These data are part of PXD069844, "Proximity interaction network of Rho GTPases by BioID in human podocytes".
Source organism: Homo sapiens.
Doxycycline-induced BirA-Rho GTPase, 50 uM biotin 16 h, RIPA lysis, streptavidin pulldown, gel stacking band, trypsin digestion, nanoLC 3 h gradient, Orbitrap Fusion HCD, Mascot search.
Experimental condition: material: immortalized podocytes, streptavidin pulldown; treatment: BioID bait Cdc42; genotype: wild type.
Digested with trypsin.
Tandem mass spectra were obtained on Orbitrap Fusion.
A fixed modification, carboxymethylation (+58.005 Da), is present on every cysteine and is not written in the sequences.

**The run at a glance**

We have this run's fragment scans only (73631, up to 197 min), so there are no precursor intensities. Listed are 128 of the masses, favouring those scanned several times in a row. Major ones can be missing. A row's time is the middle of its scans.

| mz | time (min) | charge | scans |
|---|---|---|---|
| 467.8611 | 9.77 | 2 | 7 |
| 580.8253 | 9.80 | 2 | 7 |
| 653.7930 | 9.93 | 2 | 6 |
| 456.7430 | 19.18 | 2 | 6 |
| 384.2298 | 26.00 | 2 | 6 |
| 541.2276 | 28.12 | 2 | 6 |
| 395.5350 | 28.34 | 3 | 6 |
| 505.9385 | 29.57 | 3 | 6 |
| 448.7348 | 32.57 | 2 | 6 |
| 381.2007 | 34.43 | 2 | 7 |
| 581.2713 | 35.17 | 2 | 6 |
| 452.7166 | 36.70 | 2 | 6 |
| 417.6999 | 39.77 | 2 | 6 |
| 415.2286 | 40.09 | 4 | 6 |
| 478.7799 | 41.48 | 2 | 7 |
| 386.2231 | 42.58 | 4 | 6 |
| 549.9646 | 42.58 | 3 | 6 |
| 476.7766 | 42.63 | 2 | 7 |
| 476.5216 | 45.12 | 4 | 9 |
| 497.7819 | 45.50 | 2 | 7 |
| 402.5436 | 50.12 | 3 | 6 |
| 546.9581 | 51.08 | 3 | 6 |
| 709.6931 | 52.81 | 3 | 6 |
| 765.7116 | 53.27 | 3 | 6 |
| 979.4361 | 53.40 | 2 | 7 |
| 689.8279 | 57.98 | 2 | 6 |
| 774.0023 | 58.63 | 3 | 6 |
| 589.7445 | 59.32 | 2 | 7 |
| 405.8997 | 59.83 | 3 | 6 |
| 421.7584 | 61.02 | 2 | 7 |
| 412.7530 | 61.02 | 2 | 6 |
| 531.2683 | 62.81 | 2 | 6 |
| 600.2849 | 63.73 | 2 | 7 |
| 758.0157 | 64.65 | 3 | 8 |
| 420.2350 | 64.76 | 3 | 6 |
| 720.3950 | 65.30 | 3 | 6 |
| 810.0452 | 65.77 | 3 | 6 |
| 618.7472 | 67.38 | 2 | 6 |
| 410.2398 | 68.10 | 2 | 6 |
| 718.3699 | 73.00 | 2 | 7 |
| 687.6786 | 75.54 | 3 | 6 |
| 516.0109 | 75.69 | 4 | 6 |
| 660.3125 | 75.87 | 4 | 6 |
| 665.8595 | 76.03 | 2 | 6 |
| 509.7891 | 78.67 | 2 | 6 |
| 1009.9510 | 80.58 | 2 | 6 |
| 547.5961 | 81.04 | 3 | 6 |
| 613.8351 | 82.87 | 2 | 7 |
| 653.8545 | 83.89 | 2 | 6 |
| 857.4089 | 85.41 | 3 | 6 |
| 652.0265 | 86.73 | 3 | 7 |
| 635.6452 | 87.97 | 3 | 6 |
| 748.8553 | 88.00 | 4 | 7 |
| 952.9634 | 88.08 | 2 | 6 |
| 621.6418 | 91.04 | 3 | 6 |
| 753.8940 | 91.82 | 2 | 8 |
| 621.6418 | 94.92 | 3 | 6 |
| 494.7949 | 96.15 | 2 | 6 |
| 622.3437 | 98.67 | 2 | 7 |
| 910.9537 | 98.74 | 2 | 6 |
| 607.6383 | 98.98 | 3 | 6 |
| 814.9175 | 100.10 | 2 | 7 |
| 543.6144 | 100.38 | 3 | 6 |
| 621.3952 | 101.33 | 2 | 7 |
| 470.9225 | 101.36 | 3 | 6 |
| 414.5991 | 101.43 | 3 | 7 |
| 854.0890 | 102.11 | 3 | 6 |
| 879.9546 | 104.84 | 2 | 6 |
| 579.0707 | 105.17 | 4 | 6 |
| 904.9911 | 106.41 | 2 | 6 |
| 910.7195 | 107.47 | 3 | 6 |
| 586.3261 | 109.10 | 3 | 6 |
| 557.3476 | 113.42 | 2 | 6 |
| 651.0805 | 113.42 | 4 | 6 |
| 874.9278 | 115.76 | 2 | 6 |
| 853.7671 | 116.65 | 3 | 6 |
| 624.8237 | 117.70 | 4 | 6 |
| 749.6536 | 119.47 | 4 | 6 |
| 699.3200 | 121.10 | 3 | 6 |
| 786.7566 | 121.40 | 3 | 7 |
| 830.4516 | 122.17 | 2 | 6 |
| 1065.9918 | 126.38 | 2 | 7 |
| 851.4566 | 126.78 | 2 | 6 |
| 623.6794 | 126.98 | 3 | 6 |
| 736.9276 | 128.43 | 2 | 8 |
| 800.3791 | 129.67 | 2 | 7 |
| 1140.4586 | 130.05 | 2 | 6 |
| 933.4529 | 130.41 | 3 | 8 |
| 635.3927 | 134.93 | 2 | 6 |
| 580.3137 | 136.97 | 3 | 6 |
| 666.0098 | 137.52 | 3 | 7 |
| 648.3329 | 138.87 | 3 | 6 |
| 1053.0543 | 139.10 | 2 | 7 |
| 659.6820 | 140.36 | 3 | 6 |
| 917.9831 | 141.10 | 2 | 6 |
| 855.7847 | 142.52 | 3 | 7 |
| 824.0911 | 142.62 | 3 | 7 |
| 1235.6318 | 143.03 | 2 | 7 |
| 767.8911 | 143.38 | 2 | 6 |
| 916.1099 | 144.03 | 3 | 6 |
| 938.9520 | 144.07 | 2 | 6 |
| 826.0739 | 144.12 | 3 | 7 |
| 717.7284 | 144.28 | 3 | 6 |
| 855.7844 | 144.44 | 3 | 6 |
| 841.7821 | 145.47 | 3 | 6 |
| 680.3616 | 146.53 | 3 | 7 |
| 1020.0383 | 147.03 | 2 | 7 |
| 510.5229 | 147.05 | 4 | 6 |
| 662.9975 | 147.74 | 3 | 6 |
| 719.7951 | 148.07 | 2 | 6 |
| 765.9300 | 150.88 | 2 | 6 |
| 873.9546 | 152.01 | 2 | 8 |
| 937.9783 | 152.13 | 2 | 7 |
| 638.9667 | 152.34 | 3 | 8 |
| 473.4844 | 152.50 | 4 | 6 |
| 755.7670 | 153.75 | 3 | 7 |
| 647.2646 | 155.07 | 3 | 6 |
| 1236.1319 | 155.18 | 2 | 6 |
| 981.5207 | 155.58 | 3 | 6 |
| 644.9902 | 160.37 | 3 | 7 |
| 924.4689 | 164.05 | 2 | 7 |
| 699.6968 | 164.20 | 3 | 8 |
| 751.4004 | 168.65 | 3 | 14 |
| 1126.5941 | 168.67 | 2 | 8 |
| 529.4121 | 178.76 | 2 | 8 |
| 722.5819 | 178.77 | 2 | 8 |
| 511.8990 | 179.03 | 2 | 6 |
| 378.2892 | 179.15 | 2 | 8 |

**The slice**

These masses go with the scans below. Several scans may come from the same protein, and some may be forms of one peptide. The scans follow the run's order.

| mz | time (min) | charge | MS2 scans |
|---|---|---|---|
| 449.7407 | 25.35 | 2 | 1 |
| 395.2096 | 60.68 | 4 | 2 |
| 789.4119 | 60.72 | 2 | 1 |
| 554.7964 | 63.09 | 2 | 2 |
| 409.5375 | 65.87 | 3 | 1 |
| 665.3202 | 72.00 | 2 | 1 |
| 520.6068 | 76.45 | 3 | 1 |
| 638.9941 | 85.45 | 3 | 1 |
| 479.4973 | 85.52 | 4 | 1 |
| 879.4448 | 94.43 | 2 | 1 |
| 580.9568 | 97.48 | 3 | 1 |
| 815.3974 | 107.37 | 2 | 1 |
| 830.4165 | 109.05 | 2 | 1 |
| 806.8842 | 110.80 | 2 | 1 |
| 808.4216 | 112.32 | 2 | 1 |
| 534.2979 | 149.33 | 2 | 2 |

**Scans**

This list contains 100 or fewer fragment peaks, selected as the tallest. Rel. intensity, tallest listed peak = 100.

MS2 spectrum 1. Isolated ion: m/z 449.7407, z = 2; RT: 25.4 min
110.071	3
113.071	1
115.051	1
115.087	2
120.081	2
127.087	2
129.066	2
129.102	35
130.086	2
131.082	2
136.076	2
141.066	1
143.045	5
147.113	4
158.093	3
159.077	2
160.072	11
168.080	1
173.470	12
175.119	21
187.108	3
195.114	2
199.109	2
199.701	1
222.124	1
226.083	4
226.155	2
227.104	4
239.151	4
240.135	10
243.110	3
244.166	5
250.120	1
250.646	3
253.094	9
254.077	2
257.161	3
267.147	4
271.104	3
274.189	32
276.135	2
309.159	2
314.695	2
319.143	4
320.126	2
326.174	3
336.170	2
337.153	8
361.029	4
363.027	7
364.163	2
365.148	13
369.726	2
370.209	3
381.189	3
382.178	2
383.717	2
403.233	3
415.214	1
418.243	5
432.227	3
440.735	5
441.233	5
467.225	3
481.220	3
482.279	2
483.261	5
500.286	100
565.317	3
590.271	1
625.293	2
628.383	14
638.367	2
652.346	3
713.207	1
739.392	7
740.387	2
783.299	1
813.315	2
Identified fragments: y1 +R 175.12; y2 +V 274.19; y3 +E 403.23; y4 +P 500.29; y4^2+ 250.65; b2 +NQ 243.11; b6 625.29; y1-17 158.09; y2-17 257.16; y4-18 482.28; y4-17 483.26; y6-18 638.37; y7-18^2+ 383.72; b2-17 226.08; b4-18 381.19; b4-17 382.18; precursor-18^2+ 440.74; precursor-17^2+ 441.23; internal PE-28 199.11; internal PE 227.10; internal PEV 326.17
Hits:
* NQVGPEVR | very likely, 95%

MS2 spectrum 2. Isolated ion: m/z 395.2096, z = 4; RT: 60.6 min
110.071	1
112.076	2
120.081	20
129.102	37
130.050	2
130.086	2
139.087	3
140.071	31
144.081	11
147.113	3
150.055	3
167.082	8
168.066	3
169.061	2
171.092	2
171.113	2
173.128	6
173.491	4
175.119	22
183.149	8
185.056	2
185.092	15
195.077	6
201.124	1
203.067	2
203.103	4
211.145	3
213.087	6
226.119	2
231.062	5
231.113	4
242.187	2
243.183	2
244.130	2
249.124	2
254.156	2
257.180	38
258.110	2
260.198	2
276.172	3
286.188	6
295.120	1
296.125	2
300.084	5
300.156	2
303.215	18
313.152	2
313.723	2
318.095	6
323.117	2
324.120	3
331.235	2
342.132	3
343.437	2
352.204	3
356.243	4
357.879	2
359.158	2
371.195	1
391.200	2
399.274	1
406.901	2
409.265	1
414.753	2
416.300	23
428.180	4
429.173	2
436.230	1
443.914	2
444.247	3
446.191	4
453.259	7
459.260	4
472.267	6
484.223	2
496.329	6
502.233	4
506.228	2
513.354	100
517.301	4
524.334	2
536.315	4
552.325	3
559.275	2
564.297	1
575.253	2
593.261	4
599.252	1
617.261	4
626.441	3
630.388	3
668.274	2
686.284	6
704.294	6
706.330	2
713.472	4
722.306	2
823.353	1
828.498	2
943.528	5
Identified fragments: y1 +R 175.12; y2 +K 303.22; y3 +I 416.30; y4 +P 513.35; y4^2+ 257.18; y5 +L 626.44; y5^2+ 313.72; y6 +S 713.47; y7 +D 828.50; y7^2+ 414.75; y8 +D 943.53; y8^2+ 472.27; y9^2+ +K 536.32; y9^3+ 357.88; y10^3+ +F 406.90; y2-17 286.19; y3-17 399.27; y4-17 496.33; b2-18 213.09; b3-18 342.13; a2 203.10; internal SL-28 173.13; internal LP-28 183.15; internal DS-18 185.06; internal SL 201.12; internal DS 203.07; internal LP 211.15; internal DD 231.06; internal IK 242.19; internal KD 244.13; internal FK 276.17; internal DDS-18 300.08; internal DDS 318.10; internal KDD 359.16; internal FKD 391.20; internal KDDS 446.19; internal FKDD 506.23; imm F 120.08
Hits:
* ETEFKDDSLPIKR | near certain, 99%

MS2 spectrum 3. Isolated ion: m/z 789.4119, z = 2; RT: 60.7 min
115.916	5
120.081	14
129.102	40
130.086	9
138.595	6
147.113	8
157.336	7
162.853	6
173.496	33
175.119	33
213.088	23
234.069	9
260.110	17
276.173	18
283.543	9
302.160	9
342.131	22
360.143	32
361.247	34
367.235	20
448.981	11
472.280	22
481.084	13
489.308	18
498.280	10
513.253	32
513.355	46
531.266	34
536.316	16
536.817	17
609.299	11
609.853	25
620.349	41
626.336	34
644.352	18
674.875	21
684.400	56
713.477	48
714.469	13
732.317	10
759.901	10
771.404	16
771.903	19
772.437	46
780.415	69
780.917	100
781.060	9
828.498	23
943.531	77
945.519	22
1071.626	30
Same neutral mass as scan 2, in a different charge state and at about the same time. The peaks in common include that scan's y1, y4, y6, y7, y8 and y9^2+.
Identified fragments: y1 +R 175.12; y4 +PIK 513.36; y6 +SL 713.48; y7 +D 828.50; y8 +D 943.53; y9 +K 1071.63; y9^2+ 536.32; y10^2+ +F 609.85; b3 +ETE 360.14; b2-18 213.09; b3-18 342.13; precursor-18^2+ 780.42; imm F 120.08; y9^2+ iso1 536.82; precursor-18^2+ iso1 780.92
Hits:
* ETEFKDDSLPIKR | near certain, 99%

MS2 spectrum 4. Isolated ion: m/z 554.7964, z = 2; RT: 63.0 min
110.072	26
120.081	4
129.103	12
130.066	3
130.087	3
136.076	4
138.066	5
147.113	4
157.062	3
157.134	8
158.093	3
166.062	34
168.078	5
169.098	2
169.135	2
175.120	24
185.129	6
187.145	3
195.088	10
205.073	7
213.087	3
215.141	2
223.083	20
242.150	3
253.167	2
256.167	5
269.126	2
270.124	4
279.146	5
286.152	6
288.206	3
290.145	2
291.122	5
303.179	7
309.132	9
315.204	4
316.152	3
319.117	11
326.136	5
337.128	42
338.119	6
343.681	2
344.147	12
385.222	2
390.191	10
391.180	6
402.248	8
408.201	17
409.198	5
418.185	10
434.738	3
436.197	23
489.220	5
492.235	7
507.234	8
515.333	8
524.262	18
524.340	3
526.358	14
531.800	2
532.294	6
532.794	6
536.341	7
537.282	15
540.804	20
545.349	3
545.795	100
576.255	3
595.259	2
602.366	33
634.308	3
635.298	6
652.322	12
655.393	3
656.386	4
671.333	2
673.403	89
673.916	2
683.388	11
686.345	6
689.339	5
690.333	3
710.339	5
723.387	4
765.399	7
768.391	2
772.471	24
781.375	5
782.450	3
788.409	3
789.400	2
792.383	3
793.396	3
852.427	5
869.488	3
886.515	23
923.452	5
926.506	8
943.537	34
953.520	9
Identified fragments: y1 +R 175.12; y2 +Q 303.18; y3 +V 402.25; y4 +L 515.33; y5 +S 602.37; y6 +A 673.40; y7 +V 772.47; y8 +N 886.52; y9 +G 943.54; b1 +[Formyl]-H 166.06; b2 +G 223.08; b3 +N 337.13; b4 +V 436.20; b5 +A 507.23; y1-17 158.09; y2-17 286.15; y3-17 385.22; y6-18 655.39; y8-17 869.49; y9-17 926.51; b2-18 205.07; b3-18 319.12; b4-18 418.19; b5-18 489.22; b6-18 576.26; b7-18 689.34; b8-18 788.41; b8-17 789.40; a1 138.07; a2 195.09; a3 309.13; a4 408.20; precursor-18^2+ 545.80; imm H 110.07
Hits:
* [Formyl]-HGNVASLVQR | very likely, 90%

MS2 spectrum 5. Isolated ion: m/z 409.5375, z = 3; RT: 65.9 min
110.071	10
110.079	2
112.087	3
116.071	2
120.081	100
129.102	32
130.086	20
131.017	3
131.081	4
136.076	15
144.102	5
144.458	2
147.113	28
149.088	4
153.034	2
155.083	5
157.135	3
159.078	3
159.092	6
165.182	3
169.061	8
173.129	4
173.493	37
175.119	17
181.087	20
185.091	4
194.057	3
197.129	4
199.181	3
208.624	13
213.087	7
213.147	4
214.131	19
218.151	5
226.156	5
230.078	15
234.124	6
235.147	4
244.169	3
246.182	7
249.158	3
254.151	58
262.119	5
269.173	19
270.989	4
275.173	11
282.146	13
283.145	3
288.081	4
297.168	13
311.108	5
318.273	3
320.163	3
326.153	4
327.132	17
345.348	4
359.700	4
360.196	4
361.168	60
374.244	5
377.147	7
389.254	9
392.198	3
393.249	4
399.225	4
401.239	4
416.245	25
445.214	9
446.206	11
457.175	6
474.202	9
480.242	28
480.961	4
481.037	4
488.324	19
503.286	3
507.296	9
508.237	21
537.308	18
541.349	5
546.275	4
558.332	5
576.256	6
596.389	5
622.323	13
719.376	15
Identified fragments: y1 +K 147.11; y2 +V 246.18; y3 +F 393.25; y3^2+ 197.13; y4 +N 507.30; y4^2+ 254.15; y5 +D 622.32; y6 +P 719.38; y6^2+ 360.20; b2 +RG 214.13; b3 +M[Oxidation] 361.17; b3^2+ 181.09; b4 +F 508.24; y1-18 129.10; y1-17 130.09; b3-64 297.17; a4 480.24; internal PD-28 185.09; internal PD 213.09; internal DN 230.08; internal NF-28 234.12; internal NF 262.12; internal PDN 327.13; internal DNF 377.15; internal FPDN 474.20; imm R-17 112.09; imm F 120.08
Hits:
* RGM[Oxidation]FPDNFVK | near certain, 99%

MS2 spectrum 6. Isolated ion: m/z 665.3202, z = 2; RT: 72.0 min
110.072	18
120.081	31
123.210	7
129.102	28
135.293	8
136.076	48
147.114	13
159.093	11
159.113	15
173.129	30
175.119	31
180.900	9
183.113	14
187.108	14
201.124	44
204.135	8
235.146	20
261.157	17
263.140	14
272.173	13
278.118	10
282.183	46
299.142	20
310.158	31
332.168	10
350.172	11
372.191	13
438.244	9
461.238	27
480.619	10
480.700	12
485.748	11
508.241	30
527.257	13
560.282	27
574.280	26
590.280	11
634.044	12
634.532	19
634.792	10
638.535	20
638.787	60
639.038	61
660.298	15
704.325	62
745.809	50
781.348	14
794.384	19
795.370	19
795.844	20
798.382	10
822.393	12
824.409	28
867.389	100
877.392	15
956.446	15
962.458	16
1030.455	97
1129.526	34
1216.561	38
Identified fragments: y1 +K 147.11; y2 +G 204.14; y3 +G 261.16; y5 +AT[Formyl] 461.24; y6 +E 590.28; y7 +N 704.33; y8 +Y 867.39; y9 +Y 1030.46; y10 +V 1129.53; y11 +S 1216.56; b2 +IS 201.12; y1-18 129.10; y2-17 187.11; y4-18 372.19; b2-18 183.11; b3-18 282.18; a2 173.13; internal VY-28 235.15; internal VY 263.14; internal YN 278.12; internal SVY 350.17; imm Y 136.08
Hits:
* ISVYYNEAT[Formyl]GGK | very likely, 90%

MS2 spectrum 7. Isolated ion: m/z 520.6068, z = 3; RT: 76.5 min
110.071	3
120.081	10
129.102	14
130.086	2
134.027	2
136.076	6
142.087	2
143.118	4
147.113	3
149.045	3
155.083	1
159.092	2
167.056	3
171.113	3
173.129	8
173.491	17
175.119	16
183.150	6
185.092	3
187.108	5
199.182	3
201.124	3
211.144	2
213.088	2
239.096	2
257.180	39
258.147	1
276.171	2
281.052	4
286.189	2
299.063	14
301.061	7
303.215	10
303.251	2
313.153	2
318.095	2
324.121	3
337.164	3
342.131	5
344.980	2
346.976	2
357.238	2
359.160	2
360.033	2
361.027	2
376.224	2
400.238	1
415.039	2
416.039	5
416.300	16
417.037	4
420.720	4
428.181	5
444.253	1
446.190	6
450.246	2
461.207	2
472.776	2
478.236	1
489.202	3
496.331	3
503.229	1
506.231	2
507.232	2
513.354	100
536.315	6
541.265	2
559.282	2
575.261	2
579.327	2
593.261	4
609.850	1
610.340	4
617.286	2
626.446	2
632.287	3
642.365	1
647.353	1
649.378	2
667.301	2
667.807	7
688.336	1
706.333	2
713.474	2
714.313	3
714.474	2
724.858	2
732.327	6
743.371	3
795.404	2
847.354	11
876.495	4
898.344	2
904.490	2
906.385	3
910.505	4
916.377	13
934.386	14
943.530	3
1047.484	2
Relative to scan 3, the neutral mass is about 18.01 Da lighter. Shared peaks include that scan's y1, y4, y6, y8, y9^2+ and y10^2+. Moved by the same mass: that scan's b3 to 342.13.
Identified fragments: y1 +R 175.12; y2 +K 303.22; y3 +I 416.30; y4 +P 513.35; y4^2+ 257.18; y5 +L 626.45; y6 +S 713.47; y6^2+ 357.24; y8 +DD 943.53; y9^2+ +K 536.32; y10^2+ +F 609.85; b2 +ET[Dehydrated] 213.09; b3 +E 342.13; b4 +F 489.20; b5 +K 617.29; b6 +D 732.33; b7 +D 847.35; b8 +S 934.39; b9 +L 1047.48; y2-17 286.19; y4-17 496.33; b3-18 324.12; b6-18 714.31; b8-18 916.38; a2 185.09; a4 461.21; a8 906.39; internal SL-28 173.13; internal LP-28 183.15; internal SL 201.12; internal LP 211.14; internal FK 276.17; internal DDS 318.10; internal KDD 359.16; internal KDDS 446.19; internal FKDD 506.23; imm F 120.08
Hits:
* ET[Dehydrated]EFKDDSLPIKR | likely, 70%
* ETE[Dehydrated]FKDDSLPIKR | long shot, 10%
* E[Dehydrated]TEFKDDSLPIKR | long shot, 10%
The peaks do not settle the modification site.

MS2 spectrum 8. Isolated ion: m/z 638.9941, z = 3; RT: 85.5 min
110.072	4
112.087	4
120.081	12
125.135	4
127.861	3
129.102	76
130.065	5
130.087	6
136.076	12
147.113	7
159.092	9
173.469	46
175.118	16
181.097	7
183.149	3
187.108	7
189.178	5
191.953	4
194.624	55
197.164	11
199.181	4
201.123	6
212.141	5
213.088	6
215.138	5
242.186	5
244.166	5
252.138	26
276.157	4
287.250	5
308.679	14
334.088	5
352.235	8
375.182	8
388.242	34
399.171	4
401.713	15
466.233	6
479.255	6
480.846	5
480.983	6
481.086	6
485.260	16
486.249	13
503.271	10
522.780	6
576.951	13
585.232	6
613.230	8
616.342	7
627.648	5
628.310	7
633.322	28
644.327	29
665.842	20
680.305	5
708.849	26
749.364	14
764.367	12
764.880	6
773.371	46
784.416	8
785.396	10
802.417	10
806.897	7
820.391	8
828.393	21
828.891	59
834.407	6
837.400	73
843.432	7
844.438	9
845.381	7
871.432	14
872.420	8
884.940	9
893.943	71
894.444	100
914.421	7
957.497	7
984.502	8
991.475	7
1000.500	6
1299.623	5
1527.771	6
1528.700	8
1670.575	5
Identified fragments: y1 +R 175.12; y3 +GR 388.24; y3^2+ 194.62; y4 +N[Deamidated] 503.27; y4^2+ 252.14; y5^2+ +L 308.68; y7 +GE 802.42; y7^2+ 401.71; y8^2+ +E 466.23; y9^2+ +L 522.78; y11^2+ +GW 644.33; y12^2+ +E 708.85; y13^2+ +E 773.37; y14^2+ +Q 837.40; y15^2+ +L 893.94; b2 +KL 242.19; b7 871.43; b11 1299.62; b13^2+ +LN[Deamidated] 764.37; y4-18 485.26; y4-17 486.25; y7-18 784.42; y7-17 785.40; y13-17 1528.70; y14-18^2+ 828.39; y14-17^2+ 828.89; y15-18^2+ 884.94; b3-18 352.24; a7 843.43; precursor-17^3+ 633.32; imm R-17 112.09; imm W 159.09; y15^2+ iso1 894.44
Hits:
* KLQEEGWLEGELN[Deamidated]GRR | near certain, 99%

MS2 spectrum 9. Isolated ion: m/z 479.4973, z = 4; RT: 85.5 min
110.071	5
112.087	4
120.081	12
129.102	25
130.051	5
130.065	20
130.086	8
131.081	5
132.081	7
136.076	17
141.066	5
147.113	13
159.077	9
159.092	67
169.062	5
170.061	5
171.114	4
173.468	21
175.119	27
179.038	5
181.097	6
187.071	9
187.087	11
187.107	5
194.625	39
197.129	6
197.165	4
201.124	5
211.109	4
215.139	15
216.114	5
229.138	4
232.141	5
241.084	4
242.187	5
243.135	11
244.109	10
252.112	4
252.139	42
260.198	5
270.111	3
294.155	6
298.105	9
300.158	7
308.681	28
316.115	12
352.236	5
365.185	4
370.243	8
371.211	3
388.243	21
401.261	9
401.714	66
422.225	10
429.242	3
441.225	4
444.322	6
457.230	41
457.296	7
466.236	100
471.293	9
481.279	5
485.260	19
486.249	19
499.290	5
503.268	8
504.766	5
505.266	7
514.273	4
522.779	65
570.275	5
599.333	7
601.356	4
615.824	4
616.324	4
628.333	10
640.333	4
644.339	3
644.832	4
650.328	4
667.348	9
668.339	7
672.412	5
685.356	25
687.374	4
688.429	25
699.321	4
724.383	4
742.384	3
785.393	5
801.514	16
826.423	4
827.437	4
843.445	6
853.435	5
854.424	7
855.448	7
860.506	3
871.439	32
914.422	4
The same neutral mass as scan 8, in a different charge state and at about the same time. Recurring here: scan 8's y3, y3^2+, y4, y4^2+, y5^2+, y7^2+, y8^2+ and y9^2+.
Identified fragments: y1 +R 175.12; y3 +GR 388.24; y3^2+ 194.63; y3^3+ 130.09; y4 +N[Deamidated] 503.27; y4^2+ 252.14; y5^2+ +L 308.68; y7^2+ +GE 401.71; y8^2+ +E 466.24; y9^2+ +L 522.78; y10^2+ +W 615.82; b2 +KL 242.19; b3 +Q 370.24; b4 +E 499.29; b5 +E 628.33; b6 +G 685.36; b7 +W 871.44; y4-18 485.26; y4-17 486.25; y5-17 599.33; y7-17 785.39; y8-18^2+ 457.23; b3-18 352.24; b4-18 481.28; b6-18 667.35; a4 471.29; a7 843.45; internal EG-28 159.08; internal EG-18 169.06; internal EG 187.07; internal LE-28 215.14; internal GW-28 216.11; internal LE 243.14; internal GW 244.11; internal EEG-18 298.11; internal LEG 300.16; internal EEG 316.12; imm R-17 112.09; imm W 159.09; y10^2+ iso1 616.32
Hits:
* KLQEEGWLEGELN[Deamidated]GRR | near certain, 99%

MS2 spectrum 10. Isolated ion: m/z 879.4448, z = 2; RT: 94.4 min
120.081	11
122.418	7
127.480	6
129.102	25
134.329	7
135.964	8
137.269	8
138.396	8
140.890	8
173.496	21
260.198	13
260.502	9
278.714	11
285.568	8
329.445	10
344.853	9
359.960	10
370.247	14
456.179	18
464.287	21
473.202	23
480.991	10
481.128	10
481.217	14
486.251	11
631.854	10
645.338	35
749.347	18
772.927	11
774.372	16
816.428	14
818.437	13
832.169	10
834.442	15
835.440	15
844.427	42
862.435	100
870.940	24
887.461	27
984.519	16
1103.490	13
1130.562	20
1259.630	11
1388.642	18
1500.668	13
Identified fragments: y6 645.34; y7 +E 774.37; y8 +L 887.46; y10 +GW 1130.56; y12 +EE 1388.64; b3 +KLQ 370.25; b8 984.52; precursor-17^2+ 870.94
Hits:
* KLQEEGWLEGELNGR | very likely, 90%

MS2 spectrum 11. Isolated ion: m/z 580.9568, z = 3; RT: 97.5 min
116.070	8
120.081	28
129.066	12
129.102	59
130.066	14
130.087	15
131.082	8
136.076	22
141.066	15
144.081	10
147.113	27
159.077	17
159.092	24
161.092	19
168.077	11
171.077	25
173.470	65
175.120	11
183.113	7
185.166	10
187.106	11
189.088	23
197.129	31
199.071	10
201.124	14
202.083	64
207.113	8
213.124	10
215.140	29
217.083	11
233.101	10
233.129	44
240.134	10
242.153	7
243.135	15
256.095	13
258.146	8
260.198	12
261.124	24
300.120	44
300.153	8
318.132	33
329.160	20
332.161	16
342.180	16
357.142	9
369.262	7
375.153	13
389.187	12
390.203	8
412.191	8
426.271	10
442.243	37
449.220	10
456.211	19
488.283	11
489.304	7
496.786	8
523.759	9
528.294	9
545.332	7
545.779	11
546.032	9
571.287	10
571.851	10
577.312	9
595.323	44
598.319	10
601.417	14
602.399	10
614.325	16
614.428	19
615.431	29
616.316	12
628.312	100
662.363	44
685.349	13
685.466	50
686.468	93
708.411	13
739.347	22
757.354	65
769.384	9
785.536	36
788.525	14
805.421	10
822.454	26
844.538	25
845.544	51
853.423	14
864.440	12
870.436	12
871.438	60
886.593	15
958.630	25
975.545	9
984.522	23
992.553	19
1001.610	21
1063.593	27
Against scan 10, the neutral mass is about 17.03 Da lighter. Shared peaks include that scan's b8. Shifted by that mass: that scan's y6 to 628.31, y7 to 757.35, y8 to 870.44.
Identified fragments: y1 +R 175.12; y3 +N[Ammonia-loss]G 329.16; y4 +L 442.24; y5 +E 571.29; y6 +G 628.31; y7 +E 757.35; y8 +L 870.44; b6 685.35; b7 +W 871.44; b8 +L 984.52; y7-18 739.35; b7-18 853.42; imm W 159.09
Hits:
* KLQEEGWLEGELN[Ammonia-loss]GR | likely, 70%

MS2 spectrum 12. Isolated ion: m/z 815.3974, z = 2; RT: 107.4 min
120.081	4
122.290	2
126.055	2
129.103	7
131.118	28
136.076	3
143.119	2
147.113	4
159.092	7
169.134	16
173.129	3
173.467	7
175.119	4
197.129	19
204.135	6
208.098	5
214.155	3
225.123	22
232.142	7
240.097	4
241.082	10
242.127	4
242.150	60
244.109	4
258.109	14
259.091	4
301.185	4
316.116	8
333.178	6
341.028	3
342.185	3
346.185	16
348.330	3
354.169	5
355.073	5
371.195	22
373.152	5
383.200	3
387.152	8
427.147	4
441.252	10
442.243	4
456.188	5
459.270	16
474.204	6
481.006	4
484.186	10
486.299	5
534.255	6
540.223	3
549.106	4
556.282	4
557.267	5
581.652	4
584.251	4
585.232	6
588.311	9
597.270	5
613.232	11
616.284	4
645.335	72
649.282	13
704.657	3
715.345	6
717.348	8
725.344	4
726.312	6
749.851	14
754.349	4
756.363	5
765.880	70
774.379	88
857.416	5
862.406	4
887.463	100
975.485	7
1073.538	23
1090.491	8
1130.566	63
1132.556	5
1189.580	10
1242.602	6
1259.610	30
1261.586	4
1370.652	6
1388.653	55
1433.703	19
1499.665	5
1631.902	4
Compared with scan 10, this peptide measures about 128.09 Da lighter. Shared peaks include that scan's y6, y7, y8, y10 and y12. Moved by the same mass: that scan's b3 to 242.15 (b2 here).
Identified fragments: y1 +R 175.12; y2 +G 232.14; y3 +N 346.19; y4 +L 459.27; y5 +E 588.31; y6 +G 645.34; y7 +E 774.38; y8 +L 887.46; y9 +W 1073.54; y10 +G 1130.57; y11 +E 1259.61; y12 +E 1388.65; b2 +LQ 242.15; b3 +E 371.20; y4-17 442.24; y7-18 756.36; y12-18 1370.65; y13-18^2+ 749.85; b2-17 225.12; b3-17 354.17; b6-17 726.31; a2 214.16; internal QE-18 240.10; internal GW 244.11; internal QE 258.11; internal EEG 316.12; internal EGW 373.15; internal QEE 387.15; imm W 159.09
Hits:
* LQEEGWLEGELNGR | near certain, 99%

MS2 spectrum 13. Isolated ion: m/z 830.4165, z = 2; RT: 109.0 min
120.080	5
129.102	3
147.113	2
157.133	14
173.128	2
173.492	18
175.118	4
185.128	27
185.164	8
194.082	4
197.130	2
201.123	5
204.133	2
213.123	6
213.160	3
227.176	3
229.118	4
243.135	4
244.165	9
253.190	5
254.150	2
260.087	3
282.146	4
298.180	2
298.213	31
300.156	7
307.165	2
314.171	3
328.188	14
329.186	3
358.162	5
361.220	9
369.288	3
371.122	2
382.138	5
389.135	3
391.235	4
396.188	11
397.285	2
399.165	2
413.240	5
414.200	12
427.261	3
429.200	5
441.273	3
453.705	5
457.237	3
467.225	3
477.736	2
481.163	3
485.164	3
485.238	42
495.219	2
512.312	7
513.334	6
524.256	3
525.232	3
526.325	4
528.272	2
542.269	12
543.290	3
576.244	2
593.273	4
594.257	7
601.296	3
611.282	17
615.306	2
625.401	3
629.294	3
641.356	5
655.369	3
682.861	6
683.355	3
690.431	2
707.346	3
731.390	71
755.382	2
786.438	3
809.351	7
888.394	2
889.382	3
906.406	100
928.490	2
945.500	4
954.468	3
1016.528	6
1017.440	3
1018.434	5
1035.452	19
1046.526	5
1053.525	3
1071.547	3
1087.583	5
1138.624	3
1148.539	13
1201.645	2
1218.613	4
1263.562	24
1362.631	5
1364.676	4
Identified fragments: y1 +R 175.12; y3 +SV 361.22; y7 809.35; y8 +P 906.41; y8^2+ 453.71; y9 +E 1035.45; y10 +L 1148.54; y11 +D 1263.56; y12 +V 1362.63; b2 +AI 185.13; b3 +L 298.21; b4 +V 397.29; b5 +D 512.31; b6 +L 625.40; y8-18 888.39; y8-17 889.38; y9-18 1017.44; y9-17 1018.43; a2 157.13; a4 369.29; internal LVD 328.19; internal DLE 358.16; internal ILVD 441.27
Hits:
* AILVDLEPGT[Formyl]M[Oxidation]DSVR | likely, 80%
* AILVDLEPGTM[Oxidation]DS[Formyl]VR | long shot, 10%
The peaks do not settle the modification site.

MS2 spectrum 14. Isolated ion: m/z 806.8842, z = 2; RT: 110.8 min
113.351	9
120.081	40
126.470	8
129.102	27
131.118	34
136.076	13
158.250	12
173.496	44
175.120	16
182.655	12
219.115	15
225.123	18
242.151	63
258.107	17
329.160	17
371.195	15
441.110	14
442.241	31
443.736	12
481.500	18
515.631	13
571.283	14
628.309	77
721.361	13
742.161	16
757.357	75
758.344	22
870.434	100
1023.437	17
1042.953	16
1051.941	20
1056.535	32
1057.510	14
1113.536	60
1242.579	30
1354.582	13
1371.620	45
Compared with scan 12, the neutral mass is about 17.03 Da lighter. The peaks in common include that scan's b2, b3 and y1. Shifted by that mass: scan 12's y3 to 329.16, y4 to 442.24, y5 to 571.28, y6 to 628.31, y7 to 757.36.
Identified fragments: y1 +R 175.12; y3 +N[Ammonia-loss]G 329.16; y4 +L 442.24; y5 +E 571.28; y6 +G 628.31; y7 +E 757.36; y8 +L 870.43; y10 +GW 1113.54; y11 +E 1242.58; y12 +E 1371.62; b2 +LQ 242.15; b3 +E 371.20; y12-17 1354.58; b2-17 225.12; internal QE 258.11
Hits:
* LQEEGWLEGELN[Ammonia-loss]GR | likely, 75%

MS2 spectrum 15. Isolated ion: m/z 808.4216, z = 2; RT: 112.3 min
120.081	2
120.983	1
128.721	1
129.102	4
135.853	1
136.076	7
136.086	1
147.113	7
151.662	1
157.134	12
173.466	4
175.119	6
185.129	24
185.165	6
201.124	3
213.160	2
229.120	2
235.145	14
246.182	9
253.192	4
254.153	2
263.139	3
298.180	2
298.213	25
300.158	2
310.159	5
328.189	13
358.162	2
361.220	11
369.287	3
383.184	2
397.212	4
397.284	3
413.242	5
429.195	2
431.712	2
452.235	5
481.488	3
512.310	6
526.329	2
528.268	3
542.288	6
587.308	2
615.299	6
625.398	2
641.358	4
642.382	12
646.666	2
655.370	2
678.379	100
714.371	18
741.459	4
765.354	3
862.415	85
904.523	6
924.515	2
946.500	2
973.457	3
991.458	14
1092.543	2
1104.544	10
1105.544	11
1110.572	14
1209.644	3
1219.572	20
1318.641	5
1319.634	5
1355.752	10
Identified fragments: y1 +R 175.12; y3 +SV 361.22; y7 765.35; y7^2+ 383.18; y8 +P 862.42; y8^2+ 431.71; y9 +E 991.46; y10 +L 1104.54; y11 +D 1219.57; y12 +V 1318.64; b2 +AI 185.13; b3 +L 298.21; b4 +V 397.28; b5 +D 512.31; b6 +L 625.40; y9-18 973.46; a2 157.13; a4 369.29; internal LV-28 185.17; internal DL-28 201.12; internal LV 213.16; internal DL 229.12; internal LVD 328.19; internal DLE 358.16; internal LEPG 397.21; y10 iso1 1105.54; y12 iso1 1319.63
Hits:
* AILVDLEPGTMDSVR | near certain, 99%

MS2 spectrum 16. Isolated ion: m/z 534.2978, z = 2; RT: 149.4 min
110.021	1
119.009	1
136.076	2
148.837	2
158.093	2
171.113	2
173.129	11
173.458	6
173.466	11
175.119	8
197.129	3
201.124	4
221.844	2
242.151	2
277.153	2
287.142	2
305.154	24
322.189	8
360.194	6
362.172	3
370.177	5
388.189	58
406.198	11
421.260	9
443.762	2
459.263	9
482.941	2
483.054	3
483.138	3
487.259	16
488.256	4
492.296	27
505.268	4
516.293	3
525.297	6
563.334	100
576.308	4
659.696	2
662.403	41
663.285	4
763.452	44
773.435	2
Identified fragments: y1 +R 175.12; y2 +F 322.19; y3 +V 421.26; y4 +A 492.30; y5 +A 563.33; y6 +V 662.40; y7 +T 763.45; b2 +[Formyl]-YL 305.15; b3 +T 406.20; b4 +V 505.27; b5 +A 576.31; y1-17 158.09; b2-18 287.14; b3-18 388.19; b4-18 487.26; a2 277.15; precursor-18^2+ 525.30; internal VA 171.11; internal TV-28 173.13; internal TV 201.12; internal VAA 242.15; imm Y 136.08
Hits:
* [Formyl]-YLTVAAVFR | very likely, 85%

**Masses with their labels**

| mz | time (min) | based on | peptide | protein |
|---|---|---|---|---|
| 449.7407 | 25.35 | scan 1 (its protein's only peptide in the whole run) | NQVGPEVR | GON4L (rests on one peptide) |
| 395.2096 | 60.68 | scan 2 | ETEFKDDSLPIKR | CD2AP |
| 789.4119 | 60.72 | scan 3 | ETEFKDDSLPIKR | CD2AP |
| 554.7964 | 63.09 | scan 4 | [Formyl]-HGNVASLVQR | CD2AP |
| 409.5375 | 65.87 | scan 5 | RGM[Oxidation]FPDNFVK | CD2AP |
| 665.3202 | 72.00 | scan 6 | ISVYYNEAT[Formyl]GGK | TUBB |
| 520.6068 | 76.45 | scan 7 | ET[Dehydrated]EFKDDSLPIKR (site uncertain) | CD2AP |
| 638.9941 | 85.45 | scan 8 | KLQEEGWLEGELN[Deamidated]GRR | CD2AP |
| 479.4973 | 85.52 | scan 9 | KLQEEGWLEGELN[Deamidated]GRR | CD2AP |
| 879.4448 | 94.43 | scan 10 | KLQEEGWLEGELNGR | CD2AP |
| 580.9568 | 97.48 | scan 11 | KLQEEGWLEGELN[Ammonia-loss]GR (uncertain) | CD2AP, if the peptide is right |
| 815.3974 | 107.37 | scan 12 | LQEEGWLEGELNGR | CD2AP |
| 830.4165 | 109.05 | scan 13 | AILVDLEPGT[Formyl]M[Oxidation]DSVR (site uncertain) | TUBB (or a close relative) |
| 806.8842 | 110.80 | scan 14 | LQEEGWLEGELN[Ammonia-loss]GR (uncertain) | CD2AP, if the peptide is right |
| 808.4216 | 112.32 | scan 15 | AILVDLEPGTMDSVR | TUBB (or a close relative) |
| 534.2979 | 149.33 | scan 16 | [Formyl]-YLTVAAVFR | TUBB (or a close relative) |

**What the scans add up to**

- Scans 2, 3, 4, 5, 7, 8, 9, 10 and 12: 6 peptides of CD2-associated protein (CD2AP, Q9Y5K6). These scans cover residues 31-55, 60-72 and 75-84 of its 639 residues. Scans 11 and 14 may belong here too.
- Scans 6, 13, 15 and 16: 3 peptides of Tubulin beta chain (TUBB, P07437). These scans cover residues 47-58, 63-77 and 310-318 of its 444 residues. 2 of the peptides could also come from a close relative.